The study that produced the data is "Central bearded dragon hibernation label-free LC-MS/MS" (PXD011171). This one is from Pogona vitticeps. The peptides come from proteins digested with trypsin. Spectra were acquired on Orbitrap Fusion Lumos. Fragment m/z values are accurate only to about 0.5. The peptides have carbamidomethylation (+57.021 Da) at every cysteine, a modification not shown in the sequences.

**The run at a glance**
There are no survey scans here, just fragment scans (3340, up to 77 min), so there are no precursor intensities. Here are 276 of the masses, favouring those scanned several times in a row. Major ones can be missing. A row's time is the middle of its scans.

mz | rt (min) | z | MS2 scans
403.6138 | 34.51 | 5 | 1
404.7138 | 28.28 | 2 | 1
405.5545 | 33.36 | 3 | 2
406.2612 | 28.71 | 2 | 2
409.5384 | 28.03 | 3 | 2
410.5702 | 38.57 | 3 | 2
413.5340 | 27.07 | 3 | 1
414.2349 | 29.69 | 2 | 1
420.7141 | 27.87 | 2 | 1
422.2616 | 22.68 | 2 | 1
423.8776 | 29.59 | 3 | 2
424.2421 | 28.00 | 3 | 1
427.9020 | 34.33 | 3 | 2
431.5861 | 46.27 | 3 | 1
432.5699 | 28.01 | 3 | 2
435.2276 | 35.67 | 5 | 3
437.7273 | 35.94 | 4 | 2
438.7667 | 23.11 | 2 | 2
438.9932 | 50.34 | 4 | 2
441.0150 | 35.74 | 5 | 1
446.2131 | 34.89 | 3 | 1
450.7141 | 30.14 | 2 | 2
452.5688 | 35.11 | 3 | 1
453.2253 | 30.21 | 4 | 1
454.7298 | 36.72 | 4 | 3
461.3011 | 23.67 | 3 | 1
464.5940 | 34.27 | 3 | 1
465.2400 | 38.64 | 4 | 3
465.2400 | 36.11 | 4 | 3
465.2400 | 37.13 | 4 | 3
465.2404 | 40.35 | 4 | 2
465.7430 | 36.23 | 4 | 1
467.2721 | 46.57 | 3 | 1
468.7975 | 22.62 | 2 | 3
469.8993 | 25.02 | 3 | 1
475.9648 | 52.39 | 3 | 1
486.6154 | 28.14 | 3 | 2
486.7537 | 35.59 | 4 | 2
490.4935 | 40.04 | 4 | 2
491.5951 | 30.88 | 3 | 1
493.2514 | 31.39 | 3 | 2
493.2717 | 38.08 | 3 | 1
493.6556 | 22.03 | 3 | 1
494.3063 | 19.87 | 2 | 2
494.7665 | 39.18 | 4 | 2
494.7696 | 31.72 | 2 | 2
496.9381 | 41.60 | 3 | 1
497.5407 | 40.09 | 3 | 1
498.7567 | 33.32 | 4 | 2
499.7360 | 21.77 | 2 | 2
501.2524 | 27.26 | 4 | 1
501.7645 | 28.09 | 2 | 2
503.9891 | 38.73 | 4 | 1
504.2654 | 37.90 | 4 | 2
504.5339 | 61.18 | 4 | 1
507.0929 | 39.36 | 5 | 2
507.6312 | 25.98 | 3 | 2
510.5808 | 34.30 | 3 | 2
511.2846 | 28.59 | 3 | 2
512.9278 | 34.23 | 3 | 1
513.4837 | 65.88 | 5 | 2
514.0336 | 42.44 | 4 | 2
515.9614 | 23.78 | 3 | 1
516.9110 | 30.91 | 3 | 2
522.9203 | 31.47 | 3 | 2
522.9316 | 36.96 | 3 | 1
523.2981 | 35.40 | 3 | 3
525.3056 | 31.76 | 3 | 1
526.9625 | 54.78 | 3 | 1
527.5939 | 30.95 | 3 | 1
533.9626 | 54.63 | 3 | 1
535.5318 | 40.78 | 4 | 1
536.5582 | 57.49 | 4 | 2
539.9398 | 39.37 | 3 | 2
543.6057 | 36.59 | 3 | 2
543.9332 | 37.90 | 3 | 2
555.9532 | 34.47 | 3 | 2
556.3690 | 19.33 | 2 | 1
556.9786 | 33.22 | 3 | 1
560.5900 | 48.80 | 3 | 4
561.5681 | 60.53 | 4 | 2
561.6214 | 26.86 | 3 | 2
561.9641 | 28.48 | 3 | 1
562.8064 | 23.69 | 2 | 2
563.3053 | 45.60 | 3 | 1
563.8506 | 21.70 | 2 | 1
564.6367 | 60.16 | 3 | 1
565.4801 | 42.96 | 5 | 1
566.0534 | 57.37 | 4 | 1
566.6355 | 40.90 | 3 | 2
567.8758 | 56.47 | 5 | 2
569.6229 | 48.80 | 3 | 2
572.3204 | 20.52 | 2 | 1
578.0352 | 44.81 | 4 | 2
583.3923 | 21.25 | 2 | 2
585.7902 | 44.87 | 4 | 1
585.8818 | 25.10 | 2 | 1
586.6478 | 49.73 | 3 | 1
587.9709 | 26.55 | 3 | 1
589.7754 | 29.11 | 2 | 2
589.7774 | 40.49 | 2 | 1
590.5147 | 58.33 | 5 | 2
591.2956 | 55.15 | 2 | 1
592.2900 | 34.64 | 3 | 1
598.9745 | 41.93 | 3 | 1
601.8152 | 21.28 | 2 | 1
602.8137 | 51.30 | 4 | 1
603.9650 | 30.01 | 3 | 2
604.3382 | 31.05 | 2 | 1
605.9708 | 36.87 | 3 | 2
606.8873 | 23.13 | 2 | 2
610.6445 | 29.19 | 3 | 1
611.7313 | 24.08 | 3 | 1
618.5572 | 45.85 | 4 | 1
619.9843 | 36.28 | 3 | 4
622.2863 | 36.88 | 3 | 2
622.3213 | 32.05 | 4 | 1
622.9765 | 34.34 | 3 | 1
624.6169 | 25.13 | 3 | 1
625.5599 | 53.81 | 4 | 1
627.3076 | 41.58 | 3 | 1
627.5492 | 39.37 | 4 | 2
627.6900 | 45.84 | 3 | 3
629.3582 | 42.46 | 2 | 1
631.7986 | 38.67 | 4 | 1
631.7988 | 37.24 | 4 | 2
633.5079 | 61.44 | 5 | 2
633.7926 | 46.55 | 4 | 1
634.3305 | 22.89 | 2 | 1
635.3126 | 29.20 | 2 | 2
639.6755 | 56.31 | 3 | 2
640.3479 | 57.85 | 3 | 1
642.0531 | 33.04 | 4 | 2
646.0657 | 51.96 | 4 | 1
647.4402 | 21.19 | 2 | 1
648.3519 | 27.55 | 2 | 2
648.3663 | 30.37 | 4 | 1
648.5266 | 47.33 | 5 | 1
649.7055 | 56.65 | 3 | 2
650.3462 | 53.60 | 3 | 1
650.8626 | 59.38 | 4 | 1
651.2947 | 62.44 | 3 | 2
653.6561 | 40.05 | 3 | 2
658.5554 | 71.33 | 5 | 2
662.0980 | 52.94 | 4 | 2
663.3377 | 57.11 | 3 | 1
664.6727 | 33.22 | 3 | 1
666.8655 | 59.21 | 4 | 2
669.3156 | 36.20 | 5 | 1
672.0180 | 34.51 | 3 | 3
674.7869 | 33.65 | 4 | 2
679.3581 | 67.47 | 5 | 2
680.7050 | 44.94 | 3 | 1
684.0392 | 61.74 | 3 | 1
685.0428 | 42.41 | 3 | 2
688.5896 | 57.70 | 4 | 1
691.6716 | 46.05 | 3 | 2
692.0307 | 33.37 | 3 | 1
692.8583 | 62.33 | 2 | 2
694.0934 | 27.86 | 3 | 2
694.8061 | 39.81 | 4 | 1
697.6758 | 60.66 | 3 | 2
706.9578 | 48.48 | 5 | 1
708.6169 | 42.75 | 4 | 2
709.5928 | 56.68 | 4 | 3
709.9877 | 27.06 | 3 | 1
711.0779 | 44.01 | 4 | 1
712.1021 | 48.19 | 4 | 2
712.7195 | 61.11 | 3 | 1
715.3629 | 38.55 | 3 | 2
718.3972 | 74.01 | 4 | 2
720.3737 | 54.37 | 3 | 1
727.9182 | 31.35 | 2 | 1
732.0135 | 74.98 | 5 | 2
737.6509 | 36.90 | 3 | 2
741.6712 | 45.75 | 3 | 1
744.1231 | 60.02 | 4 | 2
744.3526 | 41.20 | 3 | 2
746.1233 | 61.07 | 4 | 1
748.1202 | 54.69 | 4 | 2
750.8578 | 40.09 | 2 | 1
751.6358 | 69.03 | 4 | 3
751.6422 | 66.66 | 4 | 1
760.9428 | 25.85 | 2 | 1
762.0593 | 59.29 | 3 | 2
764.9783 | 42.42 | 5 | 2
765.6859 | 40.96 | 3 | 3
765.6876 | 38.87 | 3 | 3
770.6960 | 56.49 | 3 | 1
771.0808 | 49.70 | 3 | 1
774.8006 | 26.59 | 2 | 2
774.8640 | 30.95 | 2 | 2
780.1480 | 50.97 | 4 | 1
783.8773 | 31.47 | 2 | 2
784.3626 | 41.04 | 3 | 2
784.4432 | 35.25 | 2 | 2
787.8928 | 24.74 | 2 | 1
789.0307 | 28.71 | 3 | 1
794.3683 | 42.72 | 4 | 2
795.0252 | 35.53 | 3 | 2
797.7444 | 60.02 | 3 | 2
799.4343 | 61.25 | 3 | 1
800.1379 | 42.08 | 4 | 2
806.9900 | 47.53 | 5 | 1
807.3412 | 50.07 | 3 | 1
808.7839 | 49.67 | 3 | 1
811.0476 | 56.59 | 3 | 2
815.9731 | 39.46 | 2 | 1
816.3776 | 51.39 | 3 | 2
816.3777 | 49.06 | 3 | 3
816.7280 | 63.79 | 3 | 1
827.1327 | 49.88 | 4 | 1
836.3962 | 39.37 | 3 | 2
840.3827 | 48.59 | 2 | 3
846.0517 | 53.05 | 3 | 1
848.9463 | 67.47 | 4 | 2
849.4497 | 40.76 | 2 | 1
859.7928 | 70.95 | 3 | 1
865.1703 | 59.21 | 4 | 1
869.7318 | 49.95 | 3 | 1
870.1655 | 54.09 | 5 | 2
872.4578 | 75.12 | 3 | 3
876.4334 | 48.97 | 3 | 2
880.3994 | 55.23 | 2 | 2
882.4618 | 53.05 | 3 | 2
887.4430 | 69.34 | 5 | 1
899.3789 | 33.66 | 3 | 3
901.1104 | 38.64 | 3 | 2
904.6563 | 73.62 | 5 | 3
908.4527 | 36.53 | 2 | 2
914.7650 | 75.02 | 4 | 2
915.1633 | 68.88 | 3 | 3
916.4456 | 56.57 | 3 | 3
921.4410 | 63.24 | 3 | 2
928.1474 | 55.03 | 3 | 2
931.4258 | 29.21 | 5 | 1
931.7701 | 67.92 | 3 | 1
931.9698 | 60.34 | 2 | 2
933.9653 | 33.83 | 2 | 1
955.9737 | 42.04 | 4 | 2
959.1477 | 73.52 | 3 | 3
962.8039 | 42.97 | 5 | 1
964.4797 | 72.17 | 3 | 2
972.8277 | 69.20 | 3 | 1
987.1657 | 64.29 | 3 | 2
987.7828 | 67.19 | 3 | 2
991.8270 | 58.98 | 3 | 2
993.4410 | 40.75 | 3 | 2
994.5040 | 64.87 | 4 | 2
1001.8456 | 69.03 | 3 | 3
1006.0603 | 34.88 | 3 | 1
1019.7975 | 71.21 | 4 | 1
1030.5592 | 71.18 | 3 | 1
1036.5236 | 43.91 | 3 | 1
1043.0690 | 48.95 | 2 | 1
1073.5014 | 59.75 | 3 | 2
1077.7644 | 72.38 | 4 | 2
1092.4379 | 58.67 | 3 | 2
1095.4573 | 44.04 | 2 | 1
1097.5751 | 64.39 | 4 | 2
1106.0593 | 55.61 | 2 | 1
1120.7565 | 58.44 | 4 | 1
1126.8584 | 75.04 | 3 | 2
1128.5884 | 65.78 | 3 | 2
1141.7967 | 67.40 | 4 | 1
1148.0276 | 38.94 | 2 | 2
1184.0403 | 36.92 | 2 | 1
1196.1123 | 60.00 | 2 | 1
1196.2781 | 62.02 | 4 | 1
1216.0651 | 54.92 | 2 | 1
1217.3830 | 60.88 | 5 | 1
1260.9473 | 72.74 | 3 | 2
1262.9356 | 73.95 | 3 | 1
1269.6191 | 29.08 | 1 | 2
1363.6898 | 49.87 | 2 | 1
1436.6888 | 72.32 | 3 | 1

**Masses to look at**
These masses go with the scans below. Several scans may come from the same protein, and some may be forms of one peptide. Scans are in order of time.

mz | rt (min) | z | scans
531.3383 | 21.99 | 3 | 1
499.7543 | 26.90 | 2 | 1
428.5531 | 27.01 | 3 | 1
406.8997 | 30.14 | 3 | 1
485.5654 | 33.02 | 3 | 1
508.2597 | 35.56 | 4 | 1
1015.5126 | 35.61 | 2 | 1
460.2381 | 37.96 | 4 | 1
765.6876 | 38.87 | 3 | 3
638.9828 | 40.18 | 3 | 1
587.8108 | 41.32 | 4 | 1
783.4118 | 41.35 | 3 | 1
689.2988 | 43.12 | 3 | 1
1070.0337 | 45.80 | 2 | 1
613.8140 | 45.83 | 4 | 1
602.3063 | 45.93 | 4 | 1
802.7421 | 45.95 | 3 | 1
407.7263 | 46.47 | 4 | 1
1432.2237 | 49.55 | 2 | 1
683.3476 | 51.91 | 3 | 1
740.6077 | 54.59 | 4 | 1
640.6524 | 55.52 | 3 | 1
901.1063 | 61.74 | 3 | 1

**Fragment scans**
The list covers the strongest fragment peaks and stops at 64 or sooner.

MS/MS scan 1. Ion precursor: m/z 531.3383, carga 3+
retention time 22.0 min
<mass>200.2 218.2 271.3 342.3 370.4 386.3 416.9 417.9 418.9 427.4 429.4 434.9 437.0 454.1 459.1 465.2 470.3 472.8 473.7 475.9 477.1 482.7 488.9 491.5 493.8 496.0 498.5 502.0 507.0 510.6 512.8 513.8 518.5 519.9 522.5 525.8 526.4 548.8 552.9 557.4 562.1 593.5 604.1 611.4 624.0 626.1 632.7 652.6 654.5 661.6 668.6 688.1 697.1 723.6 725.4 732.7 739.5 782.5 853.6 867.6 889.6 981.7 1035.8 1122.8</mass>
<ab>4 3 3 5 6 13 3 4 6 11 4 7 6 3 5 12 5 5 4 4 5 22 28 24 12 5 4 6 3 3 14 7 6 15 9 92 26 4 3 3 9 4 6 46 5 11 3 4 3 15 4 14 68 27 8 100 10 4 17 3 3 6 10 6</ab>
Fragment ions: 654.5: y6, 782.5: y7 +K, 1122.8: y10 +QVI, 562.1: y10^2, 697.1: b6, 526.4: b9^2 +IKI, 525.8: precursor-18^3
Top hit: ALREQVIKIVVPAR
Probability correct: 0.90
Other candidates: none

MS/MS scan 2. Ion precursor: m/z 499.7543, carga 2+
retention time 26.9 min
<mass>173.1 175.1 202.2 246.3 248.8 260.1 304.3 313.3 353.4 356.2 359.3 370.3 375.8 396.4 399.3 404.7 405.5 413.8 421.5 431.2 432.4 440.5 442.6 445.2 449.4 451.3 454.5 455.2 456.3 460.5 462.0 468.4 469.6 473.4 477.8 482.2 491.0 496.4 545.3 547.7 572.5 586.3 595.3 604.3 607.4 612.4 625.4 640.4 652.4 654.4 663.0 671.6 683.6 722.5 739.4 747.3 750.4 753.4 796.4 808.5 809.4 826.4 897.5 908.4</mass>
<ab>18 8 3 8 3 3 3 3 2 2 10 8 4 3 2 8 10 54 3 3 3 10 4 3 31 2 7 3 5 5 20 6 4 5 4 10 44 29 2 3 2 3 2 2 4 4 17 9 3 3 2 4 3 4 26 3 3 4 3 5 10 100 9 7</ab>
Fragment ions: 175.1: y1 +R, 246.3: y2 +A, 359.3: y3 +L, 496.4: y4 +H, 625.4: y5 +E, 739.4: y6 +N, 370.3: y6^2, 826.4: y7 +S, 413.8: y7^2, 897.5: y8 +A, 449.4: y8^2, 173.1: b2 +TA, 260.1: b3 +S, 640.4: b6 +NEH, 753.4: b7 +L, 607.4: y5-18, 722.5: y6-17, 808.5: y7-18, 809.4: y7-17, 440.5: y8-18^2, 356.2: b4-18, 612.4: a6, 796.4: a8, 491.0: precursor-18^2
Top hit: TASNEHLAR
Probability correct: 0.99
Other candidates: none

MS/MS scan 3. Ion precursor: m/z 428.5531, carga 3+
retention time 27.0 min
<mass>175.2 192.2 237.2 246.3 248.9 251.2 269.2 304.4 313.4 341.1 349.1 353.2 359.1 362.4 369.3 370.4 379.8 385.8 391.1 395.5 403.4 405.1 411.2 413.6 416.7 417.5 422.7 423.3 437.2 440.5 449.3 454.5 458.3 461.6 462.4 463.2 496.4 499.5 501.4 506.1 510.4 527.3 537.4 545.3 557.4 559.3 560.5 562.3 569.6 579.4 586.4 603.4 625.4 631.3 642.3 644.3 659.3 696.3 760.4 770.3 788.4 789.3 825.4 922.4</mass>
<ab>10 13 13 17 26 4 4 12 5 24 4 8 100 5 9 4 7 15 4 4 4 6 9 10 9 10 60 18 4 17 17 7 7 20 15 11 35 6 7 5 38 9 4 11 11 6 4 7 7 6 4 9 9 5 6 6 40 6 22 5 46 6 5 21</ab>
Against scan 2, the neutral mass is about 285.14 Da heavier. Recurring here: scan 2's y1, y2, y4, y5, y7^2 and y8^2. Shifted by that mass: scan 2's b2 to 458.3 (b4 here), b3 to 545.3 (b5 here).
Fragment ions: 175.2: y1 +R, 246.3: y2 +A, 496.4: y4 +HL, 248.9: y4^2, 625.4: y5 +E, 313.4: y5^2, 413.6: y7^2 +SN, 449.3: y8^2 +A, 458.3: b4, 545.3: b5 +S, 659.3: b6 +N, 788.4: b7 +E, 304.4: y5-18^2, 269.2: b2-17, 369.3: b3-18, 527.3: b5-18, 642.3: b6-17, 359.1: y3 or a3, 385.8: b7-18^2 or y10^3, 422.7: precursor-18^3, 789.3: b7 13C
Top hit: ERTASNEHLAR
Probability correct: 0.99
Other candidates: none

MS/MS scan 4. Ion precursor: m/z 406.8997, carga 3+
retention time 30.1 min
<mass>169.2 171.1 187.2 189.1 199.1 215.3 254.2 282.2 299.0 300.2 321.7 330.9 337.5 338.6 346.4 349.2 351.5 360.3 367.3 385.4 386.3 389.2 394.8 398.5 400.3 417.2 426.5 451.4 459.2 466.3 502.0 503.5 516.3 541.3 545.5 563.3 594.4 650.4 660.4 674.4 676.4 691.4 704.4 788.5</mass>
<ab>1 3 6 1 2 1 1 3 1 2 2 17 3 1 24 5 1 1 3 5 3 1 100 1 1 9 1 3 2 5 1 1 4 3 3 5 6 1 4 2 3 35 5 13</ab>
Fragment ions: 466.3: y3 +YRK, 594.4: y4 +K, 691.4: y5 +P, 346.4: y5^2, 788.5: y6 +P, 394.8: y6^2, 451.4: y7^2 +I, 545.5: y9^2 +ST
Top hit: ESTIPPKYRK
Probability correct: 0.99
Other candidates: none

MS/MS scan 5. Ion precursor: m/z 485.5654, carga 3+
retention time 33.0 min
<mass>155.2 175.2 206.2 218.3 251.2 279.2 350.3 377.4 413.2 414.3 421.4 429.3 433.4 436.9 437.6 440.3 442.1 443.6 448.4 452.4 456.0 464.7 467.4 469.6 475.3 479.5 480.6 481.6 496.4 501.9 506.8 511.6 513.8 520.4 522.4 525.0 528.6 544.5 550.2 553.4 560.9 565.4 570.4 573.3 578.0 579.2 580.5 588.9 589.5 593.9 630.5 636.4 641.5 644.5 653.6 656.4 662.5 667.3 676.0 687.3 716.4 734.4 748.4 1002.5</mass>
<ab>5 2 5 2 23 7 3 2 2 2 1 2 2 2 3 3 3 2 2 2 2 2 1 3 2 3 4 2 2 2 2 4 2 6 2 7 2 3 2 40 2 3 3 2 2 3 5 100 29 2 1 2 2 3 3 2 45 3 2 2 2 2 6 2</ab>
Fragment ions: 748.4: y8, 496.4: y10^2 +SR, 553.4: y12^2 +GG, 588.9: y13^2 +A, 662.5: y14^2 +F, 279.2: b2 +MF, 251.2: a2
Top hit: MFAGGSRPSTGGSSR
Probability correct: 0.99
Other candidates: none

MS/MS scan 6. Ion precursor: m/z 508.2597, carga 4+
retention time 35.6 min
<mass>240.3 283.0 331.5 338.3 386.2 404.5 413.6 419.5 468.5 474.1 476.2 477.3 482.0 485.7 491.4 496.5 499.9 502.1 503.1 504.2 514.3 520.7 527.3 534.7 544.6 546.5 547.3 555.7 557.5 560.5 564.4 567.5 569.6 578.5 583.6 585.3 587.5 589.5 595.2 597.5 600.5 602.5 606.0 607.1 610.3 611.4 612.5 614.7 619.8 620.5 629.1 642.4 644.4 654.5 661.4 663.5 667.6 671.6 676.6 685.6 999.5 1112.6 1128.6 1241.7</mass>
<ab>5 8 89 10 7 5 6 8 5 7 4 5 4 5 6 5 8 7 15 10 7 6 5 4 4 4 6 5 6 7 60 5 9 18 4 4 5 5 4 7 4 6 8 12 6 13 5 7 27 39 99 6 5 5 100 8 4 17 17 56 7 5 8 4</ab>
Fragment ions: 338.3: y2 +YR, 564.4: y4 +PE, 283.0: y4^2, 661.4: y5 +P, 331.5: y5^2, 386.2: b3 +KEK, 514.3: b4 +K, 611.4: b5 +P, 578.5: b10^2, 629.1: b11^2 +T, 685.6: b12^2 +I, 547.3: y4-17, 644.4: y5-17, 569.6: b10-18^2, 619.8: b11-18^2, 676.6: b12-18^2, 612.5: b5 13C
Top hit: KEKKPGEQDDTIPPEYR
Probability correct: 0.99
Other candidates: none

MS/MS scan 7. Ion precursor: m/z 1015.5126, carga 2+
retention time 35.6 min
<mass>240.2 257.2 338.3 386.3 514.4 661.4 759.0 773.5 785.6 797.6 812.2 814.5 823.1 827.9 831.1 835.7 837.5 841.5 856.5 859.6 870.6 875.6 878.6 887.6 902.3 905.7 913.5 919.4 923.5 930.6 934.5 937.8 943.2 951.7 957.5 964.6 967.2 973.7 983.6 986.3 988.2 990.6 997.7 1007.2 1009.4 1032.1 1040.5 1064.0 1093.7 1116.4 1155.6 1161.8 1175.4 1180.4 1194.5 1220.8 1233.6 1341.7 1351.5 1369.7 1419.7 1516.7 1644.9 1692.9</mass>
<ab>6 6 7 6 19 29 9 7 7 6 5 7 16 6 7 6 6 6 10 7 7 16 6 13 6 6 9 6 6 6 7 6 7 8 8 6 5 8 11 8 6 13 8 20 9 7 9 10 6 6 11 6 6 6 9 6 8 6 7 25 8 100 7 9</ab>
Same neutral mass as scan 6, at another charge and at about the same time. The peaks in common include scan 6's b3, b4, y2 and y5.
Fragment ions: 338.3: y2 +YR, 661.4: y5 +PPE, 875.6: y7 +TI, 990.6: y8 +D, 1233.6: y10 +QD, 1419.7: y12 +GE, 1516.7: y13 +P, 759.0: y13^2, 1644.9: y14 +K, 823.1: y14^2, 951.7: y16^2 +EK, 386.3: b3 +KEK, 514.4: b4 +K, 797.6: b7 +PGE, 1040.5: b9 +QD, 1155.6: b10 +D, 1369.7: b12 +TI, 1692.9: b15 +PPE, 240.2: b2-18, 1341.7: a12
Top hit: KEKKPGEQDDTIPPEYR
Probability correct: 0.99
Other candidates: none

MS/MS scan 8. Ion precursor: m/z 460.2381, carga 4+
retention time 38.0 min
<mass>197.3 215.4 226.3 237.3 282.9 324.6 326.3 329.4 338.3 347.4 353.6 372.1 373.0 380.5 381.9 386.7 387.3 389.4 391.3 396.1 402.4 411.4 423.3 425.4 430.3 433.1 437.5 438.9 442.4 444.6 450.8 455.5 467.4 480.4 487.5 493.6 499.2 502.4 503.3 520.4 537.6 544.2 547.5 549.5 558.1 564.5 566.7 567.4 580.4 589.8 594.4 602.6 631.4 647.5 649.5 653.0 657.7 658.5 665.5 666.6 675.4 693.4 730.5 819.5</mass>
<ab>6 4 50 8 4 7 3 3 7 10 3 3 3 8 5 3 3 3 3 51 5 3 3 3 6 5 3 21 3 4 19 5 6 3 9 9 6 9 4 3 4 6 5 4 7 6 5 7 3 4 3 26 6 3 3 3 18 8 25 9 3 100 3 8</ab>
Fragment ions: 631.4: y5, 502.4: y8^2 +EDK, 602.6: y10^2 +AE, 396.1: y10-18^3, 438.9: y11-18^3 or y11-17^3, 657.7: y11-18^2 or y11-17^2
Top hit: ELTYQAEEDKKNLTR
Probability correct: 0.99
Other candidates: none

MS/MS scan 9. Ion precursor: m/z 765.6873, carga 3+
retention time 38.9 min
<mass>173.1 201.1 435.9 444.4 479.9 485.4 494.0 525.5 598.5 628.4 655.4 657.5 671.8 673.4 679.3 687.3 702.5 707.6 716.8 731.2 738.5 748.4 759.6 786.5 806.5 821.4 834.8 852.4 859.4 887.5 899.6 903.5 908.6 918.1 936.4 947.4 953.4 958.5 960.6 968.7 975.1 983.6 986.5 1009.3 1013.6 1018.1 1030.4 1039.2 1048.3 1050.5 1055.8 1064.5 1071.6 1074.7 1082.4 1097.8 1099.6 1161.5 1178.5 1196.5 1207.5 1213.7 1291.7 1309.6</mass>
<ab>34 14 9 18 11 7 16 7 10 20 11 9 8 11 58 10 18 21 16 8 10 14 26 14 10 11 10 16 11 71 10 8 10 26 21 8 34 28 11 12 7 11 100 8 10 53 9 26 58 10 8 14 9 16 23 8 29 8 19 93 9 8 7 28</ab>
Fragment ions: 628.4: y5, 852.4: y7 +SH, 953.4: y8 +T, 1082.4: y9 +E, 1196.5: y10 +N, 1309.6: y11 +I, 655.4: y11^2, 983.6: y17^2, 1048.3: y18^2 +E, 1097.8: y19^2 +V, 201.1: b2 +TV, 702.5: b6, 887.5: b8 +GQ, 444.4: b8^2, 986.5: b9 +V, 494.0: b9^2, 1099.6: b10 +I, 1213.7: b11 +N, 671.8: b12^2 +E, 960.6: b17^2, 1018.1: b18^2 +D, 679.3: b18^3, 1074.7: b19^2 +L, 1178.5: y10-18, 1291.7: y11-18, 173.1: a2, 859.4: a8, 958.5: a9
Top hit: TVETRDGQVINETSHHDDLE
Probability correct: 0.99
Other candidates: none

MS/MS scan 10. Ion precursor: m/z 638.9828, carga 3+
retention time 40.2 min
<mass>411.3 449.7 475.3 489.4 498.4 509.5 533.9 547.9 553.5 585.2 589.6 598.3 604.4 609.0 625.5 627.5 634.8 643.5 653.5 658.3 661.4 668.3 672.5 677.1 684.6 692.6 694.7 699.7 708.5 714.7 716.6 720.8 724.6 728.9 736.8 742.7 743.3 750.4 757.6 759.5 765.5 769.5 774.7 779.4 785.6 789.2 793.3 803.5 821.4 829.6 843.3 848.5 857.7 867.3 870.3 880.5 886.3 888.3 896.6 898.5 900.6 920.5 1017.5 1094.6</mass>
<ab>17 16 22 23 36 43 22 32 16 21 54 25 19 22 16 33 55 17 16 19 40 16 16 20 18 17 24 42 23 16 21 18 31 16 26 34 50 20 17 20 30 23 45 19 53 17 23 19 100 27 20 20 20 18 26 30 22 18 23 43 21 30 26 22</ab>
Fragment ions: 475.3: y4, 661.4: y6 +AD, 821.4: y7 +C, 920.5: y8 +V, 1017.5: y9 +P, 509.5: y9^2, 742.7: y13^2, 898.5: b7, 498.4: b8^2 +P, 1094.6: b9 +V, 547.9: b9^2, 720.8: b12^2 +CAD, 880.5: b7-18
Top hit: FKRYESSPVCADLQSK
Probability correct: 0.90
Other candidates: none

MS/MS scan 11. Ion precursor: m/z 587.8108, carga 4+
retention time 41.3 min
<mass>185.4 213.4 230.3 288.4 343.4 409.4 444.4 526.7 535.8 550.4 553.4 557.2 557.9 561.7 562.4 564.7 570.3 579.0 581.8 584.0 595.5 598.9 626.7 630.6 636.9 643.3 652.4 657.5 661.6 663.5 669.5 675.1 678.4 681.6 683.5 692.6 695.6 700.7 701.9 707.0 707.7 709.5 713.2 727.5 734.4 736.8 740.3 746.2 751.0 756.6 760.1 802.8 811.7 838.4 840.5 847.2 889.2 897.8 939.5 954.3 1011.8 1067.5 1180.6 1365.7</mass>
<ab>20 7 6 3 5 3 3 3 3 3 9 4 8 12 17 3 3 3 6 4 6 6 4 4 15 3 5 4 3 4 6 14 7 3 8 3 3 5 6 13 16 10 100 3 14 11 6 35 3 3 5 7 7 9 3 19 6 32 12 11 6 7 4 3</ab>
Fragment ions: 409.4: y3 +YAR, 595.5: y5 +GE, 838.4: y7 +EN, 939.5: y8 +T, 1067.5: y9 +Q, 1180.6: y10 +L, 1365.7: y12 +GK, 683.5: y12^2, 847.2: y15^2 +AQK, 897.8: y16^2 +T, 954.3: y17^2 +L, 1011.8: y18^2 +D, 746.2: y20^3 +VN, 727.5: b7, 675.1: y18^3 or y12-17^2, 709.5: y6 or b7-18
Top hit: LVNDLTAQKGKLQTENGEYAR
Probability correct: 0.99
Other candidates: none

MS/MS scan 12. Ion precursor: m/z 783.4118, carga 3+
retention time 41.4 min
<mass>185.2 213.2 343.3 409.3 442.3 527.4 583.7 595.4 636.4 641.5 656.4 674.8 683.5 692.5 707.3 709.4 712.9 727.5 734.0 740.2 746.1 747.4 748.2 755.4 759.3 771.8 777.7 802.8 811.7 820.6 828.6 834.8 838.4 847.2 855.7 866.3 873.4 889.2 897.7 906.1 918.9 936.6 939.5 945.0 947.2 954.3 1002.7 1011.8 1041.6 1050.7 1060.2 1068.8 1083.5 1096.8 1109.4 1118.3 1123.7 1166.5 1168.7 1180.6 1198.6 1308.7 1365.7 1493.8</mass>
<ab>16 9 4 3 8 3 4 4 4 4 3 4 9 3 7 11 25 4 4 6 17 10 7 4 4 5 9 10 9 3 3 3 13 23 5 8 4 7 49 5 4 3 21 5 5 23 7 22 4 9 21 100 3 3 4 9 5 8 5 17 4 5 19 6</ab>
The same neutral mass as scan 11, at another charge and at about the same time. Recurring here: scan 11's y10, y12, y12^2, y15^2, y16^2, y17^2, y18^2 and y20^3.
Fragment ions: 409.3: y3 +YAR, 595.4: y5 +GE, 709.4: y6 +N, 838.4: y7 +E, 939.5: y8 +T, 1180.6: y10 +LQ, 1308.7: y11 +K, 1365.7: y12 +G, 683.5: y12^2, 1493.8: y13 +K, 847.2: y15^2 +AQ, 897.7: y16^2 +T, 954.3: y17^2 +L, 1011.8: y18^2 +D, 1068.8: y19^2 +N, 712.9: y19^3, 1118.3: y20^2 +V, 746.1: y20^3, 213.2: b2 +LV, 442.3: b4 +ND, 656.4: b6 +LT, 727.5: b7 +A, 855.7: b8 +Q, 1168.7: b11 +KGK, 641.5: b12^2 +L, 820.6: b15^2 +QTE, 906.1: b17^2 +NG, 802.8: y14-18^2, 1002.7: y18-18^2, 185.2: a2, 811.7: y14^2 or b15-18^2, 777.7: precursor-18^3
Top hit: LVNDLTAQKGKLQTENGEYAR
Probability correct: 0.99
Other candidates: none

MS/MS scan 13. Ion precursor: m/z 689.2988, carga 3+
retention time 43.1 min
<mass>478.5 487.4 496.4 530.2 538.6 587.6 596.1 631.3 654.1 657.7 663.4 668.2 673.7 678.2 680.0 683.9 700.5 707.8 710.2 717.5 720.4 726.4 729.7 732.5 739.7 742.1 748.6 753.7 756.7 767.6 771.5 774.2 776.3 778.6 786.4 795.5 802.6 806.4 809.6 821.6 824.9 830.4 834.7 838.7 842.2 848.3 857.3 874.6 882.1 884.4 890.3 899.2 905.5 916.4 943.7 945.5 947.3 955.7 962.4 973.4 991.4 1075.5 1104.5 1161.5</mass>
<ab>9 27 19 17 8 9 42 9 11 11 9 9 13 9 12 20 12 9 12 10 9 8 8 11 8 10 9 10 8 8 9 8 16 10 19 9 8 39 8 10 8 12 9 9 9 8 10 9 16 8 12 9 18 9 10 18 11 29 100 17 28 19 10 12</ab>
Fragment ions: 806.4: y6, 905.5: y7 +V, 962.4: y8 +G, 1075.5: y9 +I, 538.6: y9^2, 776.3: b6, 890.3: b7 +N, 991.4: b8 +T, 496.4: b8^2, 1104.5: b9 +I, 1161.5: b10 +G, 824.9: b14^2, 973.4: b8-18
Top hit: SCRCPDNTIGVDCIERN
Probability correct: 0.90
Other candidates: none

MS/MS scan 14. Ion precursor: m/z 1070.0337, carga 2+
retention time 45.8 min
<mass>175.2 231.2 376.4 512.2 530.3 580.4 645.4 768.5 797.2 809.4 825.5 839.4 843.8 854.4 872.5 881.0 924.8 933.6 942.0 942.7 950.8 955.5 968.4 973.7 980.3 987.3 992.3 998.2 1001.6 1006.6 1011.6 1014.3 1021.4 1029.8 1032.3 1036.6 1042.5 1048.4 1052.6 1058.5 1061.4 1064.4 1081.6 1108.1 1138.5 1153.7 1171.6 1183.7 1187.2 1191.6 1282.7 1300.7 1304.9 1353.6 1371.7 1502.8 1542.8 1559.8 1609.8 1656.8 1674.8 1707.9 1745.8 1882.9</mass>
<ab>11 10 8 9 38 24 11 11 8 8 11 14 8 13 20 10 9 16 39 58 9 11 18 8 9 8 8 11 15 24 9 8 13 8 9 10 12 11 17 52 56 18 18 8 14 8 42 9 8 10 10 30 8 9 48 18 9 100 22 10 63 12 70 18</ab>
Fragment ions: 175.2: y1 +R, 530.3: y4 +NLQ, 645.4: y5 +D, 872.5: y7 +QV, 1001.6: y8 +E, 1058.5: y9 +G, 1171.6: y10 +L, 1300.7: y11 +E, 1371.7: y12 +A, 1502.8: y13 +M, 1559.8: y14 +G, 1674.8: y15 +D, 1745.8: y16 +A, 1882.9: y17 +H, 942.0: y17^2, 580.4: b5, 768.5: b7 +GM, 839.4: b8 +A, 968.4: b9 +E, 1081.6: b10 +L, 1138.5: b11 +G, 1609.8: b15, 512.2: y4-18, 1153.7: y10-18, 1282.7: y11-18, 1353.6: y12-18, 1542.8: y14-17, 1656.8: y15-18, 376.4: b3-18, 1061.4: precursor-18^2
Top hit: KKHADGMAELGEQVDNLQR
Probability correct: 0.99
Other candidates: none

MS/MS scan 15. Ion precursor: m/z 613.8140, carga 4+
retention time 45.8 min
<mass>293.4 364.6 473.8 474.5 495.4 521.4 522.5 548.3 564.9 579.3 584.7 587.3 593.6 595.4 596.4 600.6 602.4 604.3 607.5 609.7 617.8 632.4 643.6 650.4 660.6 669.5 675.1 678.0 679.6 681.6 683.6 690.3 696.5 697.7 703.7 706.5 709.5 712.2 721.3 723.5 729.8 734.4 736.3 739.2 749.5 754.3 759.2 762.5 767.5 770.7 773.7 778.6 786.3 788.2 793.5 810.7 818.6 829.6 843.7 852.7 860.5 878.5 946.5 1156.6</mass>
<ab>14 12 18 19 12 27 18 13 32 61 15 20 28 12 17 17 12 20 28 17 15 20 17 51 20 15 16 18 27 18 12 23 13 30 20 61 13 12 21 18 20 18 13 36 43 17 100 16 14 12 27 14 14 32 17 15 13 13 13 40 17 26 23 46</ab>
Fragment ions: 293.4: y2 +HH, 521.4: y4 +DI, 650.4: y5 +E, 749.5: y6 +V, 878.5: y7 +E, 600.6: y10^2 +TGY, 754.3: y13^2 +PLP, 946.5: b8, 1156.6: b10 +PL, 579.3: b10^2, 678.0: b12^2 +PT, 706.5: b13^2 +G, 788.2: b14^2 +Y, 852.7: b15^2 +E, 632.4: y5-18, 860.5: y7-18, 843.7: b15-18^2, 609.7: precursor-18^4
Top hit: LLHNPRTNPLPTGYEVEDIHH
Probability correct: 0.99
Other candidates: none

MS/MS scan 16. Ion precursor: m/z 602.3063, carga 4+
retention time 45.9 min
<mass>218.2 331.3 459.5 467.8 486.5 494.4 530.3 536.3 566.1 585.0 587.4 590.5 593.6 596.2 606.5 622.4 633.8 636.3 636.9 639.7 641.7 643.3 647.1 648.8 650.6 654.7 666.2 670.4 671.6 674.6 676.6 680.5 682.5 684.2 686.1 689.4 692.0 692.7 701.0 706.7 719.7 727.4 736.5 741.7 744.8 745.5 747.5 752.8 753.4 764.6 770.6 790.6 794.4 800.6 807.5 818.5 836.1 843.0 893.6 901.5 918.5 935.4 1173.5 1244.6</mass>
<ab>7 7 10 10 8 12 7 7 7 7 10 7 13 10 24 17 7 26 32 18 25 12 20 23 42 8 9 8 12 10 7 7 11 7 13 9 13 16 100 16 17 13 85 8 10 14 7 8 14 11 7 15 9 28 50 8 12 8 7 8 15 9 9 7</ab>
Fragment ions: 218.2: y2 +AK, 331.3: y3 +L, 494.4: y4 +Y, 622.4: y5 +Q, 807.5: y7 +AN, 935.4: y8 +Q, 606.5: b5, 536.3: b9^2, 636.3: b11^2 +EA, 701.0: b12^2 +E, 800.6: b14^2 +AQ, 836.1: b15^2 +A, 918.5: y8-17, 692.0: b12-18^2, 727.4: b13-18^2 or y19^3, 736.5: y6 or b13^2
Top hit: VKSYKHQAEEAEAQANQYLAK
Probability correct: 0.99
Other candidates: none

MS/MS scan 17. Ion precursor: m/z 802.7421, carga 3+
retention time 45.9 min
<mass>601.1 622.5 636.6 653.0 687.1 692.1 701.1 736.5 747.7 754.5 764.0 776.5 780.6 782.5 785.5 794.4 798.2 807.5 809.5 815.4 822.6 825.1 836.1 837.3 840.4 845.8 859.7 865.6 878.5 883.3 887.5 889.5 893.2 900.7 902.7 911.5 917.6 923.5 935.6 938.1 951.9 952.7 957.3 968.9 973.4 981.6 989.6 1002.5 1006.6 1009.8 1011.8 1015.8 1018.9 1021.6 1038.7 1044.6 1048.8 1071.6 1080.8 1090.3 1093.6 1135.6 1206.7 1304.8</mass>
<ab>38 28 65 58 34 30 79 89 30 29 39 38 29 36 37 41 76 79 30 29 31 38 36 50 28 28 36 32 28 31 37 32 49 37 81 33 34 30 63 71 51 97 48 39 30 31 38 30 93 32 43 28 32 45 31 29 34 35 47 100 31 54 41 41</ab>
Same neutral mass as scan 16, at another charge and at about the same time. The peaks in common include that scan's b11^2, b12^2, b15^2, y5, y7 and y8.
Fragment ions: 622.5: y5, 807.5: y7 +AN, 935.6: y8 +Q, 1006.6: y9 +A, 1135.6: y10 +E, 1206.7: y11 +A, 1090.3: y19^2, 1071.6: b9, 636.6: b11^2 +EA, 701.1: b12^2 +E, 836.1: b15^2 +AQA, 893.2: b16^2 +N, 957.3: b17^2 +Q, 1038.7: b18^2 +Y, 754.5: b20^3 +LA, 917.6: y8-18, 601.1: b10^2 or y16^3, 692.1: b12-18^2 or y18-18^3, 736.5: y6 or b13^2
Top hit: VKSYKHQAEEAEAQANQYLAK
Probability correct: 0.99
Other candidates: none

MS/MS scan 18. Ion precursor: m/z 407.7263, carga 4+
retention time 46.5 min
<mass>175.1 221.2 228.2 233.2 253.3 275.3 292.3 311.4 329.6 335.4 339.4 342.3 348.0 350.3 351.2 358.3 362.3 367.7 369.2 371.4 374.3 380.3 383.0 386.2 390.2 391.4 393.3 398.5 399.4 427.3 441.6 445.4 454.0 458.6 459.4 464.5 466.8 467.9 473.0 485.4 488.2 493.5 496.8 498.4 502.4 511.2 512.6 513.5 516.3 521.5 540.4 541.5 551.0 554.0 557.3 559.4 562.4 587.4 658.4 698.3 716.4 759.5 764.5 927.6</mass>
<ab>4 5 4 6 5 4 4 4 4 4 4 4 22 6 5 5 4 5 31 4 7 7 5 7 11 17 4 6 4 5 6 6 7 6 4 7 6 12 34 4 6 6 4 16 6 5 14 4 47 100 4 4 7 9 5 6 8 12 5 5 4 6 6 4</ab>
Fragment ions: 175.1: y1 +R, 391.4: y6^2, 473.0: y7^2 +Y, 521.5: y8^2 +P, 369.2: b3 +RPD, 516.3: b4 +F, 587.4: b5 +A, 467.9: b8^2 +PYS, 498.4: b4-18, 348.0: y5^2 or y8^3, 512.6: y8-18^2 or y8-17^2
Top hit: RPDFAPYSHLRIR
Probability correct: 0.99
Other candidates: none

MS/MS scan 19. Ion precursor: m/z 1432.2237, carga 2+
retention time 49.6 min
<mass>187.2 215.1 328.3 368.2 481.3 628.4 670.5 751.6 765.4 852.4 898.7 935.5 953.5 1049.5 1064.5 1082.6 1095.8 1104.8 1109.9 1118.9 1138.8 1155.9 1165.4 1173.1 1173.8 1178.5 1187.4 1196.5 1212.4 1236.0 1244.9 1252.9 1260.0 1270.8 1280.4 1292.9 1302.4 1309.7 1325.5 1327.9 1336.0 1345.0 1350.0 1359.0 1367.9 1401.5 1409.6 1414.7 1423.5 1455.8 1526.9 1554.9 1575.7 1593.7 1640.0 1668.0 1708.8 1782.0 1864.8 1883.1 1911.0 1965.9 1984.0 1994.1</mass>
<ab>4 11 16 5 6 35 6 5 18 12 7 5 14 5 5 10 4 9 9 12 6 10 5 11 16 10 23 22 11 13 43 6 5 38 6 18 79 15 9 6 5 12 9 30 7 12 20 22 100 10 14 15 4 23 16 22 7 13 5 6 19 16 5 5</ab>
Compared with scan 9, this peptide measures about 568.39 Da heavier. Shared peaks include scan 9's y5, y7, y8, y9, y10 and y11. Moved by the same mass: that scan's b6 to 1270.8 (b11 here), b8 to 1455.8 (b13 here), b9 to 1554.9 (b14 here), b10 to 1668.0 (b15 here), b11 to 1782.0 (b16 here).
Fragment ions: 628.4: y5, 765.4: y6 +H, 852.4: y7 +S, 953.5: y8 +T, 1082.6: y9 +E, 1196.5: y10 +N, 1309.7: y11 +I, 1593.7: y14 +GQV, 1708.8: y15 +D, 1864.8: y16 +R, 1965.9: y17 +T, 1212.4: y21^2, 1325.5: y23^2 +LI, 215.1: b2 +TL, 328.3: b3 +L, 670.5: b6 +IKT, 898.7: b8 +VE, 1155.9: b10 +TR, 1270.8: b11 +D, 1327.9: b12 +G, 1455.8: b13 +Q, 1554.9: b14 +V, 1668.0: b15 +I, 1782.0: b16 +N, 1911.0: b17 +E, 1118.9: b20^2 +TSH, 1187.4: b21^2 +H, 1244.9: b22^2 +D, 1302.4: b23^2 +D, 1359.0: b24^2 +L, 935.5: y8-18, 1064.5: y9-18, 1575.7: y14-18, 751.6: b7-18, 1138.8: b10-17, 1252.9: b11-18, 1994.1: b18-18, 187.2: a2, 1526.9: a14, 1640.0: a15, 1883.1: a17, 1178.5: y10-18 or b21-18^2, 1423.5: precursor-18^2
Top hit: TLLIKTVETRDGQVINETSHHDDLE
Probability correct: 0.99
Other candidates: none

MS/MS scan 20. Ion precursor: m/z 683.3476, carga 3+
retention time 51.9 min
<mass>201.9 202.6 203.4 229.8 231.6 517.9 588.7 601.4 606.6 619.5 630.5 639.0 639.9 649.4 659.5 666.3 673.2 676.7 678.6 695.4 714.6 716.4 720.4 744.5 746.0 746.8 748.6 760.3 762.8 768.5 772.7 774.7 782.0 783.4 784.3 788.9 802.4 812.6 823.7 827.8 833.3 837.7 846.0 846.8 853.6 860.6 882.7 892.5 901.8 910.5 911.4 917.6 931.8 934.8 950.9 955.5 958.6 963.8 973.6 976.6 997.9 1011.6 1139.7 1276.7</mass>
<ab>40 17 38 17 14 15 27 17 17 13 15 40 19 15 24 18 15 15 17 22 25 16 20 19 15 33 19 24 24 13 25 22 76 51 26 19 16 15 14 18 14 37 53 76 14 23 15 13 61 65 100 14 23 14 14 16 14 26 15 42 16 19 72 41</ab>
Fragment ions: 588.7: y5, 659.5: y6 +A, 976.6: y9 +EST, 1139.7: y10 +Y, 1276.7: y11 +H, 639.0: y11^2, 746.0: y13^2 +TL, 846.0: y15^2 +EA, 910.5: y16^2 +E, 601.4: b10^2, 695.4: b12^2 or y12^2, 772.7: y14-18^2 or b7
Top hit: DLEEATLHYESTAATLRK
Probability correct: 0.99
Other candidates: none

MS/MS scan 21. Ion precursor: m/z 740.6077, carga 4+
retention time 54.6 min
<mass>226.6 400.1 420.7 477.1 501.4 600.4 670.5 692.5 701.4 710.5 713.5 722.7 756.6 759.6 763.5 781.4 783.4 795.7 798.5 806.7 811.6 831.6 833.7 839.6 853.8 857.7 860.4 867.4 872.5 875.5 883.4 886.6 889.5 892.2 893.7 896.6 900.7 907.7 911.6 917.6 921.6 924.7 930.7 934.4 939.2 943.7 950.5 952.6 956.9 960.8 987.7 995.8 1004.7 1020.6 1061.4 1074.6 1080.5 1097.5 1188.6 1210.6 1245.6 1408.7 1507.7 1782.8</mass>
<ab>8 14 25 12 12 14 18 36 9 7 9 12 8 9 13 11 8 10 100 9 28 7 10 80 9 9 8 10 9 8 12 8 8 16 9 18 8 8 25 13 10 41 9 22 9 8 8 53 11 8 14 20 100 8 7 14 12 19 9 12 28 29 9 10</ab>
Fragment ions: 600.4: y4, 701.4: y5 +T, 798.5: y6 +P, 911.6: y7 +L, 1074.6: y8 +Y, 1188.6: y9 +N, 1245.6: y10 +G, 1408.7: y11 +Y, 1507.7: y12 +V, 1782.8: y14 +CD, 892.2: y14^2, 1004.7: y16^2 +PQ, 1061.4: y17^2 +I, 692.5: b7, 839.6: b8 +F, 952.6: b9 +I, 477.1: b9^2, 886.6: b16^2, 943.7: b17^2 +N, 781.4: y6-17, 924.7: a9
Top hit: GPRPVGQFIPQCDVYGNYLPTQCHR
Probability correct: 0.99
Other candidates: none

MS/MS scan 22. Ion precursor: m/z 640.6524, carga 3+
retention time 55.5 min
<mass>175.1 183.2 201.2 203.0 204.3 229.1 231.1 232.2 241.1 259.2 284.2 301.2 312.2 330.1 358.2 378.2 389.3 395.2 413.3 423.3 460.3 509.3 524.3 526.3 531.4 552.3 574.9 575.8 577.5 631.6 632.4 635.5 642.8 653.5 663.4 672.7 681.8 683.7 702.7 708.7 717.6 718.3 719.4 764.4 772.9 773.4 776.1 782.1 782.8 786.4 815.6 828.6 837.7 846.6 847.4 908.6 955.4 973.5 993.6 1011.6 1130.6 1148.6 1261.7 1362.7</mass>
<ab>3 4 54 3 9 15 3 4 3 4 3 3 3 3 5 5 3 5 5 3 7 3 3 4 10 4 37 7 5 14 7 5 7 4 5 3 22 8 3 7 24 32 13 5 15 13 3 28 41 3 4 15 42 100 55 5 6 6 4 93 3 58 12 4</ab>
Relative to scan 20, the neutral mass is about 128.09 Da lighter. Moved by the same mass, divided by the ion's charge: scan 20's y5 to 460.3 (y4 here), y6 to 531.4 (y5 here), y10 to 1011.6 (y9 here), y11 to 1148.6 (y10 here), y11^2 to 574.9 (y10^2 here).
Fragment ions: 175.1: y1 +R, 389.3: y3 +TL, 460.3: y4 +A, 531.4: y5 +A, 719.4: y7 +ST, 1011.6: y9 +YE, 1148.6: y10 +H, 574.9: y10^2, 1261.7: y11 +L, 631.6: y11^2, 1362.7: y12 +T, 681.8: y12^2, 717.6: y13^2 +A, 782.1: y14^2 +E, 846.6: y15^2 +E, 229.1: b2 +DL, 358.2: b3 +E, 993.6: y9-18, 1130.6: y10-18, 772.9: y14-18^2, 837.7: y15-18^2, 201.2: a2
Top hit: DLEEATLHYESTAATLR
Probability correct: 0.99
Other candidates: none

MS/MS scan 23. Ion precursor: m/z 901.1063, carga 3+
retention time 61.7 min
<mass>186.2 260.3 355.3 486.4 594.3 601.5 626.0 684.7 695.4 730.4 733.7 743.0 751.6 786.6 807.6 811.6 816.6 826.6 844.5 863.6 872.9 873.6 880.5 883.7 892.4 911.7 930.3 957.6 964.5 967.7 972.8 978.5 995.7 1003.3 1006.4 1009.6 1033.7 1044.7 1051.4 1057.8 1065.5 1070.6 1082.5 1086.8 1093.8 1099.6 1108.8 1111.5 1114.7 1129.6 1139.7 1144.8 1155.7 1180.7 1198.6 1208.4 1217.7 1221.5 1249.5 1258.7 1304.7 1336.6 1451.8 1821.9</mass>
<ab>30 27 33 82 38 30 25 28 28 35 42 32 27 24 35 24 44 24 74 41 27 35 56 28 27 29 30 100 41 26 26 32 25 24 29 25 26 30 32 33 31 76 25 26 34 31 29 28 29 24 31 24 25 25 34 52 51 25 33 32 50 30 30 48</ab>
Fragment ions: 260.3: y2 +KL, 486.4: y4 +PE, 601.5: y5 +D, 730.4: y6 +E, 844.5: y7 +N, 957.6: y8 +L, 1070.6: y9 +L, 1217.7: y10 +F, 1304.7: y11 +S, 1451.8: y12 +F, 1821.9: y16, 911.7: y16^2, 1044.7: y18^2 +HE, 1208.4: y21^2 +PTE, 1258.7: y22^2 +T, 186.2: b2 +GK, 751.6: b7, 880.5: b8 +E, 626.0: b12^2, 743.0: b14^2 +FS, 816.6: b15^2 +F, 872.9: b16^2 +L, 1051.4: b19^2 +LNE, 1108.8: b20^2 +D, 1221.5: b22^2 +PE, 807.6: b15-18^2, 1099.6: b20-18^2
Top hit: GKTPTEHEPGTDFSFLLNEDPEKL
Probability correct: 0.99
Other candidates: none

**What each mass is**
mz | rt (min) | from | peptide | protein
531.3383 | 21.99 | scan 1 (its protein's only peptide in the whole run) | ALREQVIKIVVPAR | MAT1A (rests on one peptide)
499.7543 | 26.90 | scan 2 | TASNEHLAR | CHCHD3
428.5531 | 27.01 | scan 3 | ERTASNEHLAR | CHCHD3
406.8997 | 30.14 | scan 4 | ESTIPPKYRK | CAST
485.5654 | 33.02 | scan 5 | MFAGGSRPSTGGSSR | VIM
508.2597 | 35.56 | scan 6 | KEKKPGEQDDTIPPEYR | CAST
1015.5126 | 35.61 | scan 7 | KEKKPGEQDDTIPPEYR | CAST
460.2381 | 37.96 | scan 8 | ELTYQAEEDKKNLTR | MYH15
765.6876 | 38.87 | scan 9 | TVETRDGQVINETSHHDDLE | VIM
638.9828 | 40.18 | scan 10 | FKRYESSPVCADLQSK | CHCHD3
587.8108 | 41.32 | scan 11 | LVNDLTAQKGKLQTENGEYAR | MYH15
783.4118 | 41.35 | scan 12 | LVNDLTAQKGKLQTENGEYAR | MYH15
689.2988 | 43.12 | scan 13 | SCRCPDNTIGVDCIERN | NID1
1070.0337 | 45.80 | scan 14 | KKHADGMAELGEQVDNLQR | MYH15
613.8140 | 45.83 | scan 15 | LLHNPRTNPLPTGYEVEDIHH | COX6A2
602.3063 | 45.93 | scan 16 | VKSYKHQAEEAEAQANQYLAK | MYH15
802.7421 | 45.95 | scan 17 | VKSYKHQAEEAEAQANQYLAK | MYH15
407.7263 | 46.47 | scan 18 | RPDFAPYSHLRIR | COX6A2
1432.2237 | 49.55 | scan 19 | TLLIKTVETRDGQVINETSHHDDLE | VIM
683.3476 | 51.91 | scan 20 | DLEEATLHYESTAATLRK | MYH15
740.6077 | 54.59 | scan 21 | GPRPVGQFIPQCDVYGNYLPTQCHR | NID1
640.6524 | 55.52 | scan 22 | DLEEATLHYESTAATLR | MYH15
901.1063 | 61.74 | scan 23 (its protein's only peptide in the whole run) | GKTPTEHEPGTDFSFLLNEDPEKL | Alpha-aspartyl dipeptidase-like (A0A6J0V615) (rests on one peptide)

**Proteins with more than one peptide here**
- Scans 2, 3 and 10: 3 peptides of MICOS complex subunit MIC19 isoform X1 (CHCHD3, A0A6J0UCK6). These scans cover residues 150-160 and 230-245 of its 283 residues.
- Scans 4, 6 and 7: 2 peptides of Calpastatin (CAST, A0A6J0TK89). These scans cover residues 310-319 and 447-463 of its 885 residues.
- Scans 5, 9 and 19: 3 peptides of Vimentin (VIM, A0A6J0UNM8). These scans cover residues 14-28 and 439-463 of its 463 residues.
- Scans 8, 11, 12, 14, 16, 17, 20 and 22: 6 peptides of Myosin-15 isoform X1 (MYH15, A0ABM5FX89). These scans cover residues 1177-1212, 1269-1289, 1849-1863 and 1875-1895 of its 1963 residues.
- Scans 13 and 21: 2 peptides of Nidogen-1 (NID1, A0A6J0T6Z0). These scans cover residues 858-882 and 1222-1238 of its 1238 residues.
- Scans 15 and 18: 2 peptides of Cytochrome c oxidase subunit 6A2, mitochondrial (COX6A2, A0A6J0UQL2). These scans cover residues 66-78 and 91-111 of its 111 residues.